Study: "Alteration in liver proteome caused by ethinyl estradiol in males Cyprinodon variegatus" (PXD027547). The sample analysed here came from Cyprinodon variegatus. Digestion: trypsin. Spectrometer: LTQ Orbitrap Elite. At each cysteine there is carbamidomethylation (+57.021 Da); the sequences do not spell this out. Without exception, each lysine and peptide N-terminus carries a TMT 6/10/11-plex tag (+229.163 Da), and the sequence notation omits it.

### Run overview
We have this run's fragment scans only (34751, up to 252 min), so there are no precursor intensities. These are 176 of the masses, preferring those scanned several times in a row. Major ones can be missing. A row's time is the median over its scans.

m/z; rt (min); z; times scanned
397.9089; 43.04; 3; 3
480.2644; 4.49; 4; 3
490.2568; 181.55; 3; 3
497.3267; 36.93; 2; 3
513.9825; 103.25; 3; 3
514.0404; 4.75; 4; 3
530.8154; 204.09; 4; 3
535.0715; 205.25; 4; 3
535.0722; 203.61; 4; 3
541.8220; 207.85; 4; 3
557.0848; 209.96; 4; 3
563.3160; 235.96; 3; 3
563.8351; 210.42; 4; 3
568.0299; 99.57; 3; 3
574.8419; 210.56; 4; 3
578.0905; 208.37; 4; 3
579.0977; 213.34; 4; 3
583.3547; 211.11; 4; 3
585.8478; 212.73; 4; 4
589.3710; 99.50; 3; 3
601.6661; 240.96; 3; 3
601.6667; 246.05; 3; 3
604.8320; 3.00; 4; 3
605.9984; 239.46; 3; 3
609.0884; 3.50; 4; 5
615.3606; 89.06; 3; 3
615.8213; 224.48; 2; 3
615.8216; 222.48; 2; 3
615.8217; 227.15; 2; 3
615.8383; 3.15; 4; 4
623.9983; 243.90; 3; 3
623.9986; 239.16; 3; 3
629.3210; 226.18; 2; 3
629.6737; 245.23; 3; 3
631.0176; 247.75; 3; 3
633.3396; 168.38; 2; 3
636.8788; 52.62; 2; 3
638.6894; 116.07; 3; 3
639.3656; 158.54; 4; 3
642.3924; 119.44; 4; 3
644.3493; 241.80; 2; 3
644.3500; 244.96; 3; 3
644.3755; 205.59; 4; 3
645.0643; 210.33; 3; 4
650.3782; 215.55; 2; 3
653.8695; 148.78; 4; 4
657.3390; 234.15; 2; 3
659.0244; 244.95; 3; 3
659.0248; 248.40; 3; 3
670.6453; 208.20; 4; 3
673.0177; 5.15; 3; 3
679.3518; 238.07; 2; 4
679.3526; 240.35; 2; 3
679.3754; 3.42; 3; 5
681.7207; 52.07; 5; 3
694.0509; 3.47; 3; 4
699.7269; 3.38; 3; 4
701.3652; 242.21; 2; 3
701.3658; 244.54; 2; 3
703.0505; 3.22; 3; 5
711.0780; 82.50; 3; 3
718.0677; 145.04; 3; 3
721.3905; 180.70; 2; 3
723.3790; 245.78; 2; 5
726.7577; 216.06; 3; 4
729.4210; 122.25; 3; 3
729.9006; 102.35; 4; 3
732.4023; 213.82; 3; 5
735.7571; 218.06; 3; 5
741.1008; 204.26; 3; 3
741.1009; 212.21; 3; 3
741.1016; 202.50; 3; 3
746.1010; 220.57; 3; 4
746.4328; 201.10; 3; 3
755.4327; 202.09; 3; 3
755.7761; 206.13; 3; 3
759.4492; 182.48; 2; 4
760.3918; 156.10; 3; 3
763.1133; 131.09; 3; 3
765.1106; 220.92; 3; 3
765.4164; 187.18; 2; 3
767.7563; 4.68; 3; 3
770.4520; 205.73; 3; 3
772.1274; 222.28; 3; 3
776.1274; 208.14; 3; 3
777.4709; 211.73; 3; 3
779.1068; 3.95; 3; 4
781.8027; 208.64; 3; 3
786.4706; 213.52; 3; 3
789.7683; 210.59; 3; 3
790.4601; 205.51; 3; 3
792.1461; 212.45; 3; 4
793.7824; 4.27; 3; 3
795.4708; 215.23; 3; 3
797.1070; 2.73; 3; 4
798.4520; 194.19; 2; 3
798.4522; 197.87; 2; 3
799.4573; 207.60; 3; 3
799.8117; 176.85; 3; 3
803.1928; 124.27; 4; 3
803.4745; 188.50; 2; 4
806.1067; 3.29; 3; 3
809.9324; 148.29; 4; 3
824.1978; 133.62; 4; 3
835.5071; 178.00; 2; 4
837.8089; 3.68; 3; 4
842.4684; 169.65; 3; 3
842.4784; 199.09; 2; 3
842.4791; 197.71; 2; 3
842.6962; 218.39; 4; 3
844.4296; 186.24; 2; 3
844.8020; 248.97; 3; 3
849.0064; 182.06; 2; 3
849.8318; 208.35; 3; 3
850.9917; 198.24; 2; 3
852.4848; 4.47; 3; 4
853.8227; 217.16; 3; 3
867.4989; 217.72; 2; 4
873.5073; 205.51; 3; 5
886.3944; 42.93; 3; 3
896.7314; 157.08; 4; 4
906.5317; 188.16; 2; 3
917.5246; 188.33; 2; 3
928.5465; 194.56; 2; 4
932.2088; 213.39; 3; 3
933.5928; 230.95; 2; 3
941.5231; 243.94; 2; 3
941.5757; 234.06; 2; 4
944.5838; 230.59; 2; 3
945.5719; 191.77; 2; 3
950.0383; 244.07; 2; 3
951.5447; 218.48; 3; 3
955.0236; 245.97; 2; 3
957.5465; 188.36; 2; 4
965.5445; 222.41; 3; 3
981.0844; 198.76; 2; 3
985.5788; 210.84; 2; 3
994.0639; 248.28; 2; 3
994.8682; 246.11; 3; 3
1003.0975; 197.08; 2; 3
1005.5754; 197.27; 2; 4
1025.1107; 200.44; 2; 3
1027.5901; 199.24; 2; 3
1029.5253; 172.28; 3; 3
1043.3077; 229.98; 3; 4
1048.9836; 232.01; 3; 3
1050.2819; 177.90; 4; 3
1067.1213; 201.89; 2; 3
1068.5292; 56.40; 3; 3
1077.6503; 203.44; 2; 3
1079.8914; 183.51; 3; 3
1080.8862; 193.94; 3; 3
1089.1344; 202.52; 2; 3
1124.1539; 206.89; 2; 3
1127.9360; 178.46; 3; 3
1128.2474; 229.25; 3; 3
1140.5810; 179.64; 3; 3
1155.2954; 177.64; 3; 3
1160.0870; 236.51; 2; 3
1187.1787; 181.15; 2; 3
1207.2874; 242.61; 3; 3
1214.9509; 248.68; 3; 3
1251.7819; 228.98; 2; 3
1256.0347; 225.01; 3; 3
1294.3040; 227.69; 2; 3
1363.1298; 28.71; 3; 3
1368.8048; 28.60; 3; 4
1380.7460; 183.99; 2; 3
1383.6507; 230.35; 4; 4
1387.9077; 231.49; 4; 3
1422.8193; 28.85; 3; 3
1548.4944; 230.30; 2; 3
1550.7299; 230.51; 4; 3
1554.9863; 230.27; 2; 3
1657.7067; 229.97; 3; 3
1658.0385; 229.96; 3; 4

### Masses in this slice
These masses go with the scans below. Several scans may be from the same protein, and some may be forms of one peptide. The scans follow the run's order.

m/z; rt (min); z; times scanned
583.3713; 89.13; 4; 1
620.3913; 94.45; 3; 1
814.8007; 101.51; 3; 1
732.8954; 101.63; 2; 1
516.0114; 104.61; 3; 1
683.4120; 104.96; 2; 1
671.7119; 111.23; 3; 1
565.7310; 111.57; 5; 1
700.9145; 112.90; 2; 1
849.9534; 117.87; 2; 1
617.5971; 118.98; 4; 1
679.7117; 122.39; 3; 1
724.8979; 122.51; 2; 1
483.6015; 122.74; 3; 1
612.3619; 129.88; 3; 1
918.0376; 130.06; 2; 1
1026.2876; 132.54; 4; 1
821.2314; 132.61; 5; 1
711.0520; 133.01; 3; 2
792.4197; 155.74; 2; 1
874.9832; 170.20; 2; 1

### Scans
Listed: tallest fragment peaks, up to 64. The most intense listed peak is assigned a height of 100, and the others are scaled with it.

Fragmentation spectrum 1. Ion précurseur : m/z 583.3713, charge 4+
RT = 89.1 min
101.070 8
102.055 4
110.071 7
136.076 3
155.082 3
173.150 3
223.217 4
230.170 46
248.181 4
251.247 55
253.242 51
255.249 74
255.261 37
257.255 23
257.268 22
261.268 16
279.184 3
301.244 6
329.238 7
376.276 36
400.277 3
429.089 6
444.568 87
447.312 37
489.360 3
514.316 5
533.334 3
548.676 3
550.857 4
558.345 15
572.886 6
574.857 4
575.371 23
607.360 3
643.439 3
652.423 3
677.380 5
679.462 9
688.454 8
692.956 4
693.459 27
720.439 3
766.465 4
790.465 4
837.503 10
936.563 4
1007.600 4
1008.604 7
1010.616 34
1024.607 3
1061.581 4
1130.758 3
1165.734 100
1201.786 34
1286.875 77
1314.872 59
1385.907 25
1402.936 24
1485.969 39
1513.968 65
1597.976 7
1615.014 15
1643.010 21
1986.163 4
ID: KKAEGLAQELQAK (prob. 0.99)
Peak identities:
376.276 y1 +K
447.312 y2 +A
575.371 y3 +Q
688.454 y4 +L
572.886 b4++
1201.786 b5 +G
1314.872 b6 +L
1385.907 b7 +A
693.459 b7++
1513.968 b8 +Q
1643.010 b9 +E
558.345 y3-NH3
1286.875 a6
1485.969 a8
1615.014 a9
1165.734 p++
101.070 imm. Q
102.055 imm. E
230.170 intact tag

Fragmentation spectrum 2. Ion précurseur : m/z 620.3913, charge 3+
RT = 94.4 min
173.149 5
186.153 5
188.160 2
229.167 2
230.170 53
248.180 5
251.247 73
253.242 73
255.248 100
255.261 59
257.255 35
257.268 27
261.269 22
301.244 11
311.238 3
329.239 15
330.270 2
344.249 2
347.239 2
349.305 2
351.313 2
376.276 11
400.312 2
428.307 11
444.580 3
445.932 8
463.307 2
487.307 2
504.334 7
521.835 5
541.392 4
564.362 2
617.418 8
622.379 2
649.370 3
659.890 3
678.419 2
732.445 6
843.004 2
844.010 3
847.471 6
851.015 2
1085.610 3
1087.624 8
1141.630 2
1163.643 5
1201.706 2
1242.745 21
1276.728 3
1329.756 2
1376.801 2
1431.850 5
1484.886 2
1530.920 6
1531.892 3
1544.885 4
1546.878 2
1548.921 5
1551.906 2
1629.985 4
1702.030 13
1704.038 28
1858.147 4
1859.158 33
ID: VVINKDDIQK (prob. 0.99)
Peak identities:
376.276 y1 +K
504.334 y2 +Q
617.418 y3 +I
732.445 y4 +D
847.471 y5 +D
659.890 y7++ +NK
1431.850 y8 +I
1530.920 y9 +V
329.239 b1 +V
428.307 b2 +V
541.392 b3 +I
564.362 b6++ +NKD
1242.745 b7 +D
678.419 b8++ +I
487.307 y2-NH3
301.244 a1
400.312 a2
1859.158 p
230.170 intact tag

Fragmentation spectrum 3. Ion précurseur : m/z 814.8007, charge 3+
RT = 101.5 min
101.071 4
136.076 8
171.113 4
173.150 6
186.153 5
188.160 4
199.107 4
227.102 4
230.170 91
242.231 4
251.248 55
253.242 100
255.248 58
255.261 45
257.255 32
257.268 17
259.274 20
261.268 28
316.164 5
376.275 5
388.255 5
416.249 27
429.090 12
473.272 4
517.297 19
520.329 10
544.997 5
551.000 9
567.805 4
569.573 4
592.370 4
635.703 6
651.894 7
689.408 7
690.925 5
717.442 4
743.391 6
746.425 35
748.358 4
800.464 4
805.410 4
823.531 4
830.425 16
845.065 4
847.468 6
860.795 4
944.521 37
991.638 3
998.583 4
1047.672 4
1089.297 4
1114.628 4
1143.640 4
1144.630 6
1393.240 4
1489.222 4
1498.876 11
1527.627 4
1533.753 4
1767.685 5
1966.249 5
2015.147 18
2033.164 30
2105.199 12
ID: WTPESPTIKPTPEGSK (prob. 0.99)
Peak identities:
376.275 y1 +K
520.329 y3 +GS
746.425 y5 +PE
847.468 y6 +T
944.521 y7 +P
416.249 b1 +W
517.297 b2 +T
743.391 b4 +PE
830.425 b5 +S
1498.876 b9
388.255 a1
230.170 intact tag

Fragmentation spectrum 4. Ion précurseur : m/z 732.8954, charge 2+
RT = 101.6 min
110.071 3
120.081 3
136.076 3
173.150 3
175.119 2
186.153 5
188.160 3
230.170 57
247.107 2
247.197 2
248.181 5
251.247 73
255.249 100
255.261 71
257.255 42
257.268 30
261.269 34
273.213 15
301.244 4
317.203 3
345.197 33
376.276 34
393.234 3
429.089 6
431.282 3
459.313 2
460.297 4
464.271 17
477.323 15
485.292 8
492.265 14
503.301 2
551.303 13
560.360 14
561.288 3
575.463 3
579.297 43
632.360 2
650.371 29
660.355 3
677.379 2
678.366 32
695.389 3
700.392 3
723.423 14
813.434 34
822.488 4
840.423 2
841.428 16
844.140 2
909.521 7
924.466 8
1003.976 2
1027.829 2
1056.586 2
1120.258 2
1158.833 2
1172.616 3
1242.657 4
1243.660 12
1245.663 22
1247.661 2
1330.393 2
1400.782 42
ID: DFSVYM[Oxidation]TK (prob. 0.99)
Peak identities:
376.276 y1 +K
477.323 y2 +T
345.197 b1 +D
492.265 b2 +F
579.297 b3 +S
678.366 b4 +V
841.428 b5 +Y
459.313 y2-H2O
460.297 y2-NH3
560.360 y3-CH4SO
723.423 y4-CH4SO
822.488 y5-CH4SO
909.521 y6-CH4SO
1056.586 y7-CH4SO
561.288 b3-H2O
660.355 b4-H2O
924.466 b6-CH4SO
317.203 a1
464.271 a2
551.303 a3
650.371 a4
813.434 a5
120.081 imm. F
136.076 imm. Y
230.170 intact tag

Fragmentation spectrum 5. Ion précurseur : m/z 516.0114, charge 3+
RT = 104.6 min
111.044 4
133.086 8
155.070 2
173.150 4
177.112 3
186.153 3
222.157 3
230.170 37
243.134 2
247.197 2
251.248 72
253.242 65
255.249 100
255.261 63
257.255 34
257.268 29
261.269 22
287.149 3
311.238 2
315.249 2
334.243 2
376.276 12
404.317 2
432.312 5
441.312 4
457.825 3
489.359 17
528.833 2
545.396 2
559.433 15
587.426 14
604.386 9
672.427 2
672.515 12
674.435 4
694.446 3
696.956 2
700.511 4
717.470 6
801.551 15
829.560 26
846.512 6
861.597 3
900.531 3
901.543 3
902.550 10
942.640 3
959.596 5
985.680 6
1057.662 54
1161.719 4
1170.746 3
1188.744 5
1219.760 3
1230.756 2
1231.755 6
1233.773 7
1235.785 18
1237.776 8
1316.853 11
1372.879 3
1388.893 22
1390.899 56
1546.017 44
ID: KLELDLK (prob. 0.99)
Peak identities:
376.276 y1 +K
489.359 y2 +L
604.386 y3 +D
717.470 y4 +L
846.512 y5 +E
959.596 y6 +L
587.426 b1 +K
700.511 b2 +L
829.560 b3 +E
942.640 b4 +L
1057.662 b5 +D
1170.746 b6 +L
559.433 a1
672.515 a2
1546.017 p
230.170 intact tag

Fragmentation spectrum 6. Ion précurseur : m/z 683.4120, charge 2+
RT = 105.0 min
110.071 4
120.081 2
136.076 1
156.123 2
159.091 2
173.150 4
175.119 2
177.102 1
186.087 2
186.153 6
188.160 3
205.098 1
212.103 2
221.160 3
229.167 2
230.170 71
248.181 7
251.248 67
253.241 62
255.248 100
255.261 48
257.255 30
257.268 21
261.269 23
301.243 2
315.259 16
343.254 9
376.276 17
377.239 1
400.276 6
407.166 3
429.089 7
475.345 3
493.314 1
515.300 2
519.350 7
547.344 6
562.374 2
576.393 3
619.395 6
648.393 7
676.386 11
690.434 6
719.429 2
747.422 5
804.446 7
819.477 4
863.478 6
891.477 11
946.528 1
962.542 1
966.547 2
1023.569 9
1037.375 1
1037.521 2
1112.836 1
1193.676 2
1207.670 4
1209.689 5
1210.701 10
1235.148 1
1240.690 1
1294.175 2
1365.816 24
ID: LGFEAGSVK (prob. 0.99)
Peak identities:
376.276 y1 +K
475.345 y2 +V
562.374 y3 +S
619.395 y4 +G
690.434 y5 +A
819.477 y6 +E
966.547 y7 +F
1023.569 y8 +G
343.254 b1 +L
400.276 b2 +G
547.344 b3 +F
676.386 b4 +E
747.422 b5 +A
804.446 b6 +G
891.477 b7 +S
315.259 a1
519.350 a3
648.393 a4
719.429 a5
863.478 a7
1365.816 p
120.081 imm. F
230.170 intact tag

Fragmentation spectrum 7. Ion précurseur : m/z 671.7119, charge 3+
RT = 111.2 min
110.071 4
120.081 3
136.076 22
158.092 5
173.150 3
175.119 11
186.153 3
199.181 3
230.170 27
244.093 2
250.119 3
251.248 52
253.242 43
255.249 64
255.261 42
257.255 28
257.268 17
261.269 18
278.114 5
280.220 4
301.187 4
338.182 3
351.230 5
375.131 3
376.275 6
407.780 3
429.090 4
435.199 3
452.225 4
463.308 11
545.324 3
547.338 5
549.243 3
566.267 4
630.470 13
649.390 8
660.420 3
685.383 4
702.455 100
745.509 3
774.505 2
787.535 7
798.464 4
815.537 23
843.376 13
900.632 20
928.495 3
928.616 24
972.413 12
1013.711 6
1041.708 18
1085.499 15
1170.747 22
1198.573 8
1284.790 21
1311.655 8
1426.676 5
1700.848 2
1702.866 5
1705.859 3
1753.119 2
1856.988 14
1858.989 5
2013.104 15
ID: KDLLLENYNNYR (prob. 0.99)
Peak identities:
175.119 y1 +R
338.182 y2 +Y
452.225 y3 +N
566.267 y4 +N
843.376 y6 +NY
972.413 y7 +E
1085.499 y8 +L
1198.573 y9 +L
1311.655 y10 +L
1426.676 y11 +D
702.455 b2 +KD
815.537 b3 +L
928.616 b4 +L
1041.708 b5 +L
1170.747 b6 +E
1284.790 b7 +N
158.092 y1-NH3
435.199 y3-NH3
549.243 y4-NH3
787.535 a3
900.632 a4
1013.711 a5
2013.104 p
244.093 internal EN
250.119 internal NY-CO
278.114 internal NY
136.076 imm. Y
230.170 intact tag

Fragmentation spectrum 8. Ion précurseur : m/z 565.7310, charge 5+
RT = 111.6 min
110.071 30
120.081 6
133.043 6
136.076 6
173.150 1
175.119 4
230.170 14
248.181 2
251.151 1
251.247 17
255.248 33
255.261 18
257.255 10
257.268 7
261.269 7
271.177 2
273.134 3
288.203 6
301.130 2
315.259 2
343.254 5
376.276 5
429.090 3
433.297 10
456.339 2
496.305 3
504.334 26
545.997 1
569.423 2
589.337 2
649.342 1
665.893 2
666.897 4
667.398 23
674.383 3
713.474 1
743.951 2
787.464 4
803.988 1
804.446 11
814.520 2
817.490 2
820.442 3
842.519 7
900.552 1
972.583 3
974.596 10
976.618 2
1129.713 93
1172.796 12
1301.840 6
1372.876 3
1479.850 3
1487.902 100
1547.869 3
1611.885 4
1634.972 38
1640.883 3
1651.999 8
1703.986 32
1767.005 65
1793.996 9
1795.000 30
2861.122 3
ID: KLKDEADFCIIHYAGK (prob. 0.98)
Peak identities:
376.276 y1 +K
433.297 y2 +G
504.334 y3 +A
667.398 y4 +Y
1172.796 b4
1301.840 b5 +E
1372.876 b6 +A
1487.902 b7 +D
1634.972 b8 +F
1795.000 b9 +C
1767.005 a9
251.151 internal IH
273.134 internal HY-CO
301.130 internal HY
110.071 imm. H
120.081 imm. F
133.043 imm. C(cam)
136.076 imm. Y
230.170 intact tag

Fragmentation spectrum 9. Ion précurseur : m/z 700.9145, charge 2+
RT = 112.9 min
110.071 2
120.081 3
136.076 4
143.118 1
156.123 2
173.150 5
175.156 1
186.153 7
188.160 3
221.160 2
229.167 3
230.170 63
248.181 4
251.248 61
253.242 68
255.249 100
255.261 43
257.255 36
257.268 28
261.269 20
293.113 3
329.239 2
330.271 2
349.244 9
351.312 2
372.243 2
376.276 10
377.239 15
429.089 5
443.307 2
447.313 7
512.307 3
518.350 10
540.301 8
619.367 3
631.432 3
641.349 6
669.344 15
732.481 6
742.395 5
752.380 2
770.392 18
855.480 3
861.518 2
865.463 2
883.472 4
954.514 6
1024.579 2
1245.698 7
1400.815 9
ID: FYETIAAK (prob. 0.99)
Peak identities:
376.276 y1 +K
447.313 y2 +A
518.350 y3 +A
631.432 y4 +I
732.481 y5 +T
861.518 y6 +E
1024.579 y7 +Y
377.239 b1 +F
540.301 b2 +Y
669.344 b3 +E
770.392 b4 +T
883.472 b5 +I
954.514 b6 +A
752.380 b4-H2O
865.463 b5-H2O
349.244 a1
512.307 a2
641.349 a3
742.395 a4
855.480 a5
1400.815 p
120.081 imm. F
136.076 imm. Y
230.170 intact tag

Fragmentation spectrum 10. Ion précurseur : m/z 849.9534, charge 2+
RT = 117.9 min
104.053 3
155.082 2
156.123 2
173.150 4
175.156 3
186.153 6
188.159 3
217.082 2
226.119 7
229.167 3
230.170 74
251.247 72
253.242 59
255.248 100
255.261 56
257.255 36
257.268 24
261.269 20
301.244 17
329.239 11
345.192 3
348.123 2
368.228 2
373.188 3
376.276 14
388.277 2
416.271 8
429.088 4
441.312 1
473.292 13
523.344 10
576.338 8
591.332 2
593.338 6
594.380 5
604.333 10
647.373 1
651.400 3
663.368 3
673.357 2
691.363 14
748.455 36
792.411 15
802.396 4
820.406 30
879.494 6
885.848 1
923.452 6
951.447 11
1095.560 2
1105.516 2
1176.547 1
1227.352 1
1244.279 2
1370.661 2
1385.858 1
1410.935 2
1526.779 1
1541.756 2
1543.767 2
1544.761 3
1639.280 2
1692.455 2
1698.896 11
ID: VSGMSEMPGAFK (prob. 0.99)
Peak identities:
376.276 y1 +K
523.344 y2 +F
594.380 y3 +A
651.400 y4 +G
748.455 y5 +P
879.494 y6 +M
1095.560 y8 +SE
1370.661 y11 +SGM
329.239 b1 +V
416.271 b2 +S
473.292 b3 +G
604.333 b4 +M
691.363 b5 +S
820.406 b6 +E
951.447 b7 +M
1105.516 b9 +PG
1176.547 b10 +A
673.357 b5-H2O
802.396 b6-H2O
301.244 a1
388.277 a2
576.338 a4
663.368 a5
792.411 a6
923.452 a7
1698.896 p
226.119 internal PGA
348.123 internal MSE
373.188 internal PGAF
104.053 imm. M
230.170 intact tag

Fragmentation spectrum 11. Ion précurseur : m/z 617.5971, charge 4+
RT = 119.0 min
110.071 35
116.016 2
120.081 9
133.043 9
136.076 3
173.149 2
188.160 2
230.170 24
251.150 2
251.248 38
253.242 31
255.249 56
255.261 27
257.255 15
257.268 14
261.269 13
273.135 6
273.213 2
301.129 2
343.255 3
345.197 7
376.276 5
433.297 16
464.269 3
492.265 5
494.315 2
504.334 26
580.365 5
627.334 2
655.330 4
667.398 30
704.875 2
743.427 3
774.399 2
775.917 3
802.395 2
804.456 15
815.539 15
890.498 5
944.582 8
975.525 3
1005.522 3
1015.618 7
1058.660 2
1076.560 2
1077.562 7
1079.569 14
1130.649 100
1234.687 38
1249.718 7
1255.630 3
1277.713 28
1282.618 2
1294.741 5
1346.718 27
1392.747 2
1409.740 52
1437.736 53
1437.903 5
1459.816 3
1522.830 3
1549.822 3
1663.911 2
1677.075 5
Relative to scan 8, the neutral mass is about 357.26 Da lighter. The peaks in common include scan 8's y1, y2, y3 and y4. Moved by the same mass: that scan's b4 to 815.539 (b3 here), b5 to 944.582 (b4 here), b6 to 1015.618 (b5 here), b7 to 1130.649 (b6 here), b8 to 1277.713 (b7 here).
ID: LKDEADFCIIHYAGK (prob. 0.99)
Peak identities:
376.276 y1 +K
433.297 y2 +G
504.334 y3 +A
667.398 y4 +Y
804.456 y5 +H
343.255 b1 +L
815.539 b3 +KD
944.582 b4 +E
1015.618 b5 +A
1130.649 b6 +D
1277.713 b7 +F
1437.736 b8 +C
775.917 b9++ +I
1663.911 b10 +I
1249.718 a7
251.150 internal IH
273.135 internal HY-CO
301.129 internal HY
110.071 imm. H
120.081 imm. F
133.043 imm. C(cam)
136.076 imm. Y
230.170 intact tag

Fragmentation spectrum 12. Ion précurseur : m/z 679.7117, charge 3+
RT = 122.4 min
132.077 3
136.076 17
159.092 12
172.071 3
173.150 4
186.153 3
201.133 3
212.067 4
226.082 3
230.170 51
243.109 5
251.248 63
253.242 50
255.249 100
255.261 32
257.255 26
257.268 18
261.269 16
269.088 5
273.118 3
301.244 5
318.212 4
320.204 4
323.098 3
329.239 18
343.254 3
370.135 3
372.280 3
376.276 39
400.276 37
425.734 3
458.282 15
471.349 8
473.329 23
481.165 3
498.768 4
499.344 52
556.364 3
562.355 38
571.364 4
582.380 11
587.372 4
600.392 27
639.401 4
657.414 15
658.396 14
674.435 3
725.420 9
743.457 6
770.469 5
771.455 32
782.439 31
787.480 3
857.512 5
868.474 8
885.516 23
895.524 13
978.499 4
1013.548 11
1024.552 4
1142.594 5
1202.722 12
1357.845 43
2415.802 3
ID: VAVTGNNQELGYWK (prob. 0.99)
Peak identities:
376.276 y1 +K
562.355 y2 +W
725.420 y3 +Y
782.439 y4 +G
895.524 y5 +L
329.239 b1 +V
400.276 b2 +A
499.344 b3 +V
600.392 b4 +T
657.414 b5 +G
771.455 b6 +N
1013.548 b8 +NQ
1142.594 b9 +E
582.380 b4-H2O
639.401 b5-H2O
868.474 b7-NH3
301.244 a1
372.280 a2
471.349 a3
743.457 a6
172.071 internal GN
243.109 internal NQ
273.118 internal TGN
136.076 imm. Y
159.092 imm. W
230.170 intact tag

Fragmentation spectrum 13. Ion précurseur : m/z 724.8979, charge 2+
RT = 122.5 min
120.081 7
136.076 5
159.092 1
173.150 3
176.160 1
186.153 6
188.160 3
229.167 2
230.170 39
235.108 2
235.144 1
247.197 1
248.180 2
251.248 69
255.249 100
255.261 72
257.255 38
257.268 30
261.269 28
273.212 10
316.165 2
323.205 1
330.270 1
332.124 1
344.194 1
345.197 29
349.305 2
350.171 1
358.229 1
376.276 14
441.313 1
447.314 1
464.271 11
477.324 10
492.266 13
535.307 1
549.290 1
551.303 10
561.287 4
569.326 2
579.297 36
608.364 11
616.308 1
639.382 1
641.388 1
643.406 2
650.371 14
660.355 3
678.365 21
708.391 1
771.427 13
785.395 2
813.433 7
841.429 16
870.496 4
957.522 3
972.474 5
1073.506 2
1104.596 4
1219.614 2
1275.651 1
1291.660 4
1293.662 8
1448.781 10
Compared with scan 4, the neutral mass is about 15.99 Da lighter. The peaks in common include that scan's b1, b2, b3, b4, b5, y1 and y2.
ID: DFSVYMTK (prob. 0.99)
Peak identities:
376.276 y1 +K
477.324 y2 +T
608.364 y3 +M
771.427 y4 +Y
870.496 y5 +V
957.522 y6 +S
1104.596 y7 +F
345.197 b1 +D
492.266 b2 +F
579.297 b3 +S
678.365 b4 +V
841.429 b5 +Y
972.474 b6 +M
561.287 b3-H2O
660.355 b4-H2O
464.271 a2
551.303 a3
650.371 a4
813.433 a5
1448.781 p
350.171 internal SVY
120.081 imm. F
136.076 imm. Y
230.170 intact tag

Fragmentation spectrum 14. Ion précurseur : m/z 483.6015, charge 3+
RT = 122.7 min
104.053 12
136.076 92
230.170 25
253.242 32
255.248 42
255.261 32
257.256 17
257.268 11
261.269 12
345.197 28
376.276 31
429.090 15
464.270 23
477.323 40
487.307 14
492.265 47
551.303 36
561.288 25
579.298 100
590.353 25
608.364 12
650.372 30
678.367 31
Same neutral mass as scan 13, in a different charge state and at about the same time. Shared peaks include that scan's b1, b2, b3, b4, y1, y2 and y3.
ID: DFSVYMTK (prob. 0.99)
Peak identities:
376.276 y1 +K
477.323 y2 +T
608.364 y3 +M
345.197 b1 +D
492.265 b2 +F
579.298 b3 +S
678.367 b4 +V
590.353 y3-H2O
561.288 b3-H2O
464.270 a2
551.303 a3
650.372 a4
104.053 imm. M
136.076 imm. Y
230.170 intact tag

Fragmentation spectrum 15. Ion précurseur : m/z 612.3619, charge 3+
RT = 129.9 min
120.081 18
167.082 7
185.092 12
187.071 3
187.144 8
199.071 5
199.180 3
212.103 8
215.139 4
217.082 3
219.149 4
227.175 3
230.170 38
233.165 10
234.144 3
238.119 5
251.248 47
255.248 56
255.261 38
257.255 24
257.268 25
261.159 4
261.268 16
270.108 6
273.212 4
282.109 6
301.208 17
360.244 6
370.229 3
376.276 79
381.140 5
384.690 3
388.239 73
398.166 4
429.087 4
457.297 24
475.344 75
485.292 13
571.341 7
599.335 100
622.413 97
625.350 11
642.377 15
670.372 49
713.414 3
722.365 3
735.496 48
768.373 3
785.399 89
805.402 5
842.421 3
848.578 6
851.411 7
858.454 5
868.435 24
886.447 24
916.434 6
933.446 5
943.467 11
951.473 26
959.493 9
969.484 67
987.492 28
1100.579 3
ID: ASPNADTTILFVK (prob. 0.99)
Peak identities:
376.276 y1 +K
475.344 y2 +V
622.413 y3 +F
735.496 y4 +L
848.578 y5 +I
301.208 b1 +A
388.239 b2 +S
485.292 b3 +P
599.335 b4 +N
670.372 b5 +A
785.399 b6 +D
886.447 b7 +T
987.492 b8 +T
1100.579 b9 +I
370.229 b2-H2O
768.373 b6-NH3
868.435 b7-H2O
969.484 b8-H2O
273.212 a1
360.244 a2
457.297 a3
571.341 a4
642.377 a5
858.454 a7
959.493 a8
167.082 internal SP-H2O
185.092 internal SP
187.071 internal AD
187.144 internal TI-CO
199.071 internal DT-H2O
199.180 internal IL-CO
212.103 internal PN
215.139 internal TI
217.082 internal DT
227.175 internal IL
233.165 internal LF-CO
261.159 internal LF
398.166 internal PNAD
120.081 imm. F
230.170 intact tag

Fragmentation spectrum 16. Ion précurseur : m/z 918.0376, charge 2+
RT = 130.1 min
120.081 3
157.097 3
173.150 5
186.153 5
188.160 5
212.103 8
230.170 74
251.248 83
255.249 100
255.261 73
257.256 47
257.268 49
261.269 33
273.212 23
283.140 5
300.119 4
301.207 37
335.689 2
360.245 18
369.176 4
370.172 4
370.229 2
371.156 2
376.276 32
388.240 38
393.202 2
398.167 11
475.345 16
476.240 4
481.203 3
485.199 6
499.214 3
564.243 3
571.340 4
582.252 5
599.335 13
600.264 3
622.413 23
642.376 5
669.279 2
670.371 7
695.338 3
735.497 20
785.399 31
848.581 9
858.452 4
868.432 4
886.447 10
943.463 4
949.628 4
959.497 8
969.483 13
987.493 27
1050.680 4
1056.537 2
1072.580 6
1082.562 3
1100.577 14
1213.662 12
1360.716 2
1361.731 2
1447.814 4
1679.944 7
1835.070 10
The same neutral mass as scan 15, in a different charge state and at about the same time. Shared peaks include scan 15's b7, b8, b9, y1, y2, y3, y4 and y5.
ID: ASPNADTTILFVK (prob. 0.99)
Peak identities:
376.276 y1 +K
475.345 y2 +V
622.413 y3 +F
735.497 y4 +L
848.581 y5 +I
949.628 y6 +T
1050.680 y7 +T
301.207 b1 +A
388.240 b2 +S
599.335 b4 +PN
670.371 b5 +A
785.399 b6 +D
886.447 b7 +T
987.493 b8 +T
1100.577 b9 +I
1213.662 b10 +L
370.229 b2-H2O
868.432 b7-H2O
969.483 b8-H2O
1082.562 b9-H2O
273.212 a1
360.245 a2
571.340 a4
642.376 a5
858.452 a7
959.497 a8
1072.580 a9
1835.070 p
283.140 internal PNA
370.172 internal SPNA
398.167 internal PNAD
499.214 internal PNADT
600.264 internal PNADTT
120.081 imm. F
230.170 intact tag

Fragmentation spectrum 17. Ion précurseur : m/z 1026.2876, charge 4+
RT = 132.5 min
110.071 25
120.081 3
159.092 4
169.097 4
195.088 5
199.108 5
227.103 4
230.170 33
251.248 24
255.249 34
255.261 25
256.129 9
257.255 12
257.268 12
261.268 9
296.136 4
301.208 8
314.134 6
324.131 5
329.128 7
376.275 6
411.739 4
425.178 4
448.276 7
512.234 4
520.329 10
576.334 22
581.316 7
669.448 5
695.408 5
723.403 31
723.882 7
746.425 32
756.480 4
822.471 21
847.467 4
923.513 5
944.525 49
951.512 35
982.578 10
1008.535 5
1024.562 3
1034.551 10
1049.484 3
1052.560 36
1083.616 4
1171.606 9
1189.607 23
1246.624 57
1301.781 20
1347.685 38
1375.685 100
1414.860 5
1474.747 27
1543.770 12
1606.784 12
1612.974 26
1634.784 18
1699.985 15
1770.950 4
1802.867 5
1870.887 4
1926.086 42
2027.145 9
Compared with scan 3, the neutral mass is about 1659.74 Da heavier. The peaks in common include that scan's y1, y3, y5, y6 and y7.
ID: AFQFVETHGEVCPASWTPESPTIKPTPEGSK (prob. 0.99)
Peak identities:
376.275 y1 +K
520.329 y3 +GS
746.425 y5 +PE
847.467 y6 +T
944.525 y7 +P
1301.781 y8 +K
1414.860 y9 +I
1612.974 y11 +PT
1699.985 y12 +S
1926.086 y14 +PE
2027.145 y15 +T
301.208 b1 +A
448.276 b2 +F
576.334 b3 +Q
723.403 b4 +F
822.471 b5 +V
951.512 b6 +E
1052.560 b7 +T
1189.607 b8 +H
1375.685 b10 +GE
1474.747 b11 +V
1634.784 b12 +C
1802.867 b14 +PA
1034.551 b7-H2O
1171.606 b8-H2O
695.408 a4
923.513 a6
1024.562 a7
1347.685 a10
1606.784 a12
169.097 internal PA
195.088 internal HG
199.108 internal TP
227.103 internal PE
256.129 internal PAS
296.136 internal THG
314.134 internal PES
324.131 internal HGE
329.128 internal CPA
425.178 internal ETHG
512.234 internal PESPT
669.448 internal PTIK
110.071 imm. H
120.081 imm. F
159.092 imm. W
230.170 intact tag

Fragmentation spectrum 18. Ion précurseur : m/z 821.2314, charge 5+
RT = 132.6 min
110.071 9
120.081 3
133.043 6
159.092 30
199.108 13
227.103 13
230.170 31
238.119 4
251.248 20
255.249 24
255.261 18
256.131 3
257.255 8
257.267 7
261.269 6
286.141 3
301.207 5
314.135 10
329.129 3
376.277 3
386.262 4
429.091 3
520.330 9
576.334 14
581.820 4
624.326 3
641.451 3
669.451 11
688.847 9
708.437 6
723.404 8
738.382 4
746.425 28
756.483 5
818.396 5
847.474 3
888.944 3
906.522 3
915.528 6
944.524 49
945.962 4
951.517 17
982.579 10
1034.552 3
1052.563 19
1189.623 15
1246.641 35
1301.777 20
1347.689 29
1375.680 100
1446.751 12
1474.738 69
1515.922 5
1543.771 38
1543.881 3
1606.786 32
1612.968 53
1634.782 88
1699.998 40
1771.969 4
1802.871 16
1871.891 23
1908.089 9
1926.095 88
Same neutral mass as scan 17, at another charge and at about the same time. The peaks in common include that scan's y3, y5, y6, y7, y8, y11, y12 and y14.
ID: AFQFVETHGEVCPASWTPESPTIKPTPEGSK (prob. 0.99)
Peak identities:
376.277 y1 +K
520.330 y3 +GS
746.425 y5 +PE
847.474 y6 +T
944.524 y7 +P
1301.777 y8 +K
1515.922 y10 +TI
1612.968 y11 +P
1699.998 y12 +S
1926.095 y14 +PE
301.207 b1 +A
576.334 b3 +FQ
723.404 b4 +F
951.517 b6 +VE
1052.563 b7 +T
1189.623 b8 +H
1246.641 b9 +G
1375.680 b10 +E
1634.782 b12 +VC
1802.871 b14 +PA
1908.089 y14-H2O
1034.552 b7-H2O
1871.891 b15-H2O
1347.689 a10
1606.786 a12
199.108 internal TP
227.103 internal PE
238.119 internal PAS-H2O
256.131 internal PAS
286.141 internal GEV
314.135 internal PES
329.129 internal CPA
669.451 internal PTIK
110.071 imm. H
120.081 imm. F
133.043 imm. C(cam)
159.092 imm. W
230.170 intact tag

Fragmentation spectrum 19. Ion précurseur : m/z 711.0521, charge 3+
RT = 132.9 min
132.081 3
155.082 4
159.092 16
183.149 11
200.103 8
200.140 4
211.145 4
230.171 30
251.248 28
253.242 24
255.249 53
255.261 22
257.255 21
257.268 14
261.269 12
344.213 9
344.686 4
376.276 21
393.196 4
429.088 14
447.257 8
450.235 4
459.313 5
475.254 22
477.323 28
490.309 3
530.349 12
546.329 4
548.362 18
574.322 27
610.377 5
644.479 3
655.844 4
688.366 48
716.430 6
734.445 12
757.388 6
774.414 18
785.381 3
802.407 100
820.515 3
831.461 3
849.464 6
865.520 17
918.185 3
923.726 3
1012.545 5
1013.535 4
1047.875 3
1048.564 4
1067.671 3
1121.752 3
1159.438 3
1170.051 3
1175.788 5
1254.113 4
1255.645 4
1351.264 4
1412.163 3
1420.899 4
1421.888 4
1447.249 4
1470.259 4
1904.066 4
ID: NMVNNPLAQADWATK (prob. 0.99)
Peak identities:
376.276 y1 +K
477.323 y2 +T
548.362 y3 +A
734.445 y4 +W
849.464 y5 +D
1048.564 y7 +QA
344.213 b1 +N
475.254 b2 +M
574.322 b3 +V
688.366 b4 +N
802.407 b5 +N
1012.545 b7 +PL
459.313 y2-H2O
530.349 y3-H2O
716.430 y4-H2O
831.461 y5-H2O
785.381 b5-NH3
447.257 a2
546.329 a3
774.414 a5
183.149 internal PL-CO
200.103 internal AQ
211.145 internal PL
159.092 imm. W
230.171 intact tag

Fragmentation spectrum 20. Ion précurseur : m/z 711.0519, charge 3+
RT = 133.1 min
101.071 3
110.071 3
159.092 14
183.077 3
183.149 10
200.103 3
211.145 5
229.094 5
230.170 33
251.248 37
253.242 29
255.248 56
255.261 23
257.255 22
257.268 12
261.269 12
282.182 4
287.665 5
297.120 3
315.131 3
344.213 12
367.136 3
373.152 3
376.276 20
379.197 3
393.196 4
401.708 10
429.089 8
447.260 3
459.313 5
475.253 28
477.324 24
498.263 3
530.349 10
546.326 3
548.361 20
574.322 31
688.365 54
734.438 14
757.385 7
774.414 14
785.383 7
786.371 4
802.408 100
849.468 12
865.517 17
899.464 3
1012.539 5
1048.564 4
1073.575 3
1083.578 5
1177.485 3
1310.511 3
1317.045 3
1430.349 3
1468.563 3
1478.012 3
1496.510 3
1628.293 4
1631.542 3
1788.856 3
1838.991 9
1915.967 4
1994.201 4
Same precursor as scan 19 and at about the same time. Shared peaks include scan 19's b5, b7, y1, y2, y3, y4, y5 and y7.
ID: NMVNNPLAQADWATK (prob. 0.99)
Peak identities:
376.276 y1 +K
477.324 y2 +T
548.361 y3 +A
734.438 y4 +W
849.468 y5 +D
1048.564 y7 +QA
344.213 b1 +N
475.253 b2 +M
574.322 b3 +V
688.365 b4 +N
802.408 b5 +N
899.464 b6 +P
1012.539 b7 +L
1083.578 b8 +A
459.313 y2-H2O
530.349 y3-H2O
785.383 b5-NH3
447.260 a2
546.326 a3
774.414 a5
183.149 internal PL-CO
200.103 internal AQ
211.145 internal PL
229.094 internal NN
282.182 internal PLA
315.131 internal QAD
373.152 internal ADW
101.071 imm. Q
159.092 imm. W
230.170 intact tag

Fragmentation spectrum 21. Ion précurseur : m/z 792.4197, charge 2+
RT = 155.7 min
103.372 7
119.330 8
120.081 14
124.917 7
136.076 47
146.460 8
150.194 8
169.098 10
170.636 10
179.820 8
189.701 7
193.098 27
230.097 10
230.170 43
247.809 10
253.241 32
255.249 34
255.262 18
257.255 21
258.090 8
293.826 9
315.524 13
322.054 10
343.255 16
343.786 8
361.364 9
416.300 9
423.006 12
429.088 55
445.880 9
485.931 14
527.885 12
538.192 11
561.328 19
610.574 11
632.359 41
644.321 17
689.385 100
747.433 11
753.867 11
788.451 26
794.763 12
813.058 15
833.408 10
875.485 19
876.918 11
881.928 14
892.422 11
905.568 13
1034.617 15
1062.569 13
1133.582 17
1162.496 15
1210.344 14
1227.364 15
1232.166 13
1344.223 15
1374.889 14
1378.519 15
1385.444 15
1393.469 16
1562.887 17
ID: ISMAGVSSGNVGYL (prob. 0.99)
Peak identities:
343.255 b1 +I
561.328 b3 +SM
632.359 b4 +A
689.385 b5 +G
788.451 b6 +V
875.485 b7 +S
1133.582 b10 +SGN
136.076 imm. Y
230.170 intact tag

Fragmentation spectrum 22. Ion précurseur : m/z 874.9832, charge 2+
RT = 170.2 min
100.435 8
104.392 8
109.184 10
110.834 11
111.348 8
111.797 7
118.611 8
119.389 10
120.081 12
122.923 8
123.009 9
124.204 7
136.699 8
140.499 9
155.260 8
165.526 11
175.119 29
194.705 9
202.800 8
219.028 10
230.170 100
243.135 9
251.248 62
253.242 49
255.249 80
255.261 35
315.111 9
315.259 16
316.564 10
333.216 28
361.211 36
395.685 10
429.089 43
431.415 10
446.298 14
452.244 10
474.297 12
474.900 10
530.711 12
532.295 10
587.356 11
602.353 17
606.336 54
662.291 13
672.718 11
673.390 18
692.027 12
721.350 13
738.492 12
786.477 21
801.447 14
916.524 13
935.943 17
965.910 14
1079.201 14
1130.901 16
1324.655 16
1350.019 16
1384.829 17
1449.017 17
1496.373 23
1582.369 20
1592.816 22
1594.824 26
ID: MIQALELDGNLFR (prob. 0.95)
Peak identities:
175.119 y1 +R
606.336 y5
361.211 b1 +M
474.297 b2 +I
602.353 b3 +Q
673.390 b4 +A
786.477 b5 +L
333.216 a1
446.298 a2
120.081 imm. F
230.170 intact tag

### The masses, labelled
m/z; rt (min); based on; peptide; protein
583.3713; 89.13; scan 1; KKAEGLAQELQAK; Myosin-9 (A0A3Q2DV74)
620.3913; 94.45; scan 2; VVINKDDIQK; a variant or close relative of Myosin-9 (A0A3Q2DV74)
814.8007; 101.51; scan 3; WTPESPTIKPTPEGSK; Thioredoxin-dependent peroxide reductase, mitochondrial (A0A3Q2GBR6)
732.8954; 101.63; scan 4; DFSVYM[Oxidation]TK; Aspartate aminotransferase (A0A3Q2FD41)
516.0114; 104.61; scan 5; KLELDLK; Myosin-9 (A0A3Q2DV74)
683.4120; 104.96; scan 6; LGFEAGSVK; Myosin-9 (A0A3Q2DV74)
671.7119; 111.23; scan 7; KDLLLENYNNYR; Myosin-9 (A0A3Q2DV74)
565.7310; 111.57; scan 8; KLKDEADFCIIHYAGK; Myosin-9 (A0A3Q2DV74)
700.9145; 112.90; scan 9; FYETIAAK; Sorting nexin 9b (A0A3Q2EK36)
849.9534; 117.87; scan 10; VSGMSEMPGAFK; Myosin-9 (A0A3Q2DV74)
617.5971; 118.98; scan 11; LKDEADFCIIHYAGK; Myosin-9 (A0A3Q2DV74)
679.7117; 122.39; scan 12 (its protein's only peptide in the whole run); VAVTGNNQELGYWK; Starch-binding domain-containing protein 1 (A0A3Q2DRS7) (rests on one peptide)
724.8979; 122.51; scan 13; DFSVYMTK; Aspartate aminotransferase (A0A3Q2FD41)
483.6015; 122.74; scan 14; DFSVYMTK; Aspartate aminotransferase (A0A3Q2FD41)
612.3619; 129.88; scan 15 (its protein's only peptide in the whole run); ASPNADTTILFVK; Translocon-associated protein subunit alpha (A0A3Q2CWU8) (rests on one peptide)
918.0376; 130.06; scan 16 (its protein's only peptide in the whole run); ASPNADTTILFVK; Translocon-associated protein subunit alpha (A0A3Q2CWU8) (rests on one peptide)
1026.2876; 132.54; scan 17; AFQFVETHGEVCPASWTPESPTIKPTPEGSK; Thioredoxin-dependent peroxide reductase, mitochondrial (A0A3Q2GBR6)
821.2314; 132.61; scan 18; AFQFVETHGEVCPASWTPESPTIKPTPEGSK; Thioredoxin-dependent peroxide reductase, mitochondrial (A0A3Q2GBR6)
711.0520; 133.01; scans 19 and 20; NMVNNPLAQADWATK; Myosin-9 (A0A3Q2DV74)
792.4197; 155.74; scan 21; ISMAGVSSGNVGYL; Aspartate aminotransferase (A0A3Q2FD41)
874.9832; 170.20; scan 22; MIQALELDGNLFR; a variant or close relative of Myosin-9 (A0A3Q2DV74)

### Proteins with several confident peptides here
- Scans 1, 2, 5, 6, 7, 8, 10, 11, 19, 20 and 22: 10 peptides of Myosin-9 (A0A3Q2DV74) or of its close relatives.
- Scans 3, 17 and 18: 2 peptides of Thioredoxin-dependent peroxide reductase, mitochondrial (A0A3Q2GBR6). These scans cover residues 211-241 of its 248 residues.
- Scans 4, 13, 14 and 21: 2 peptides of Aspartate aminotransferase (A0A3Q2FD41). These scans cover residues 395-402 and 406-419 of its 428 residues.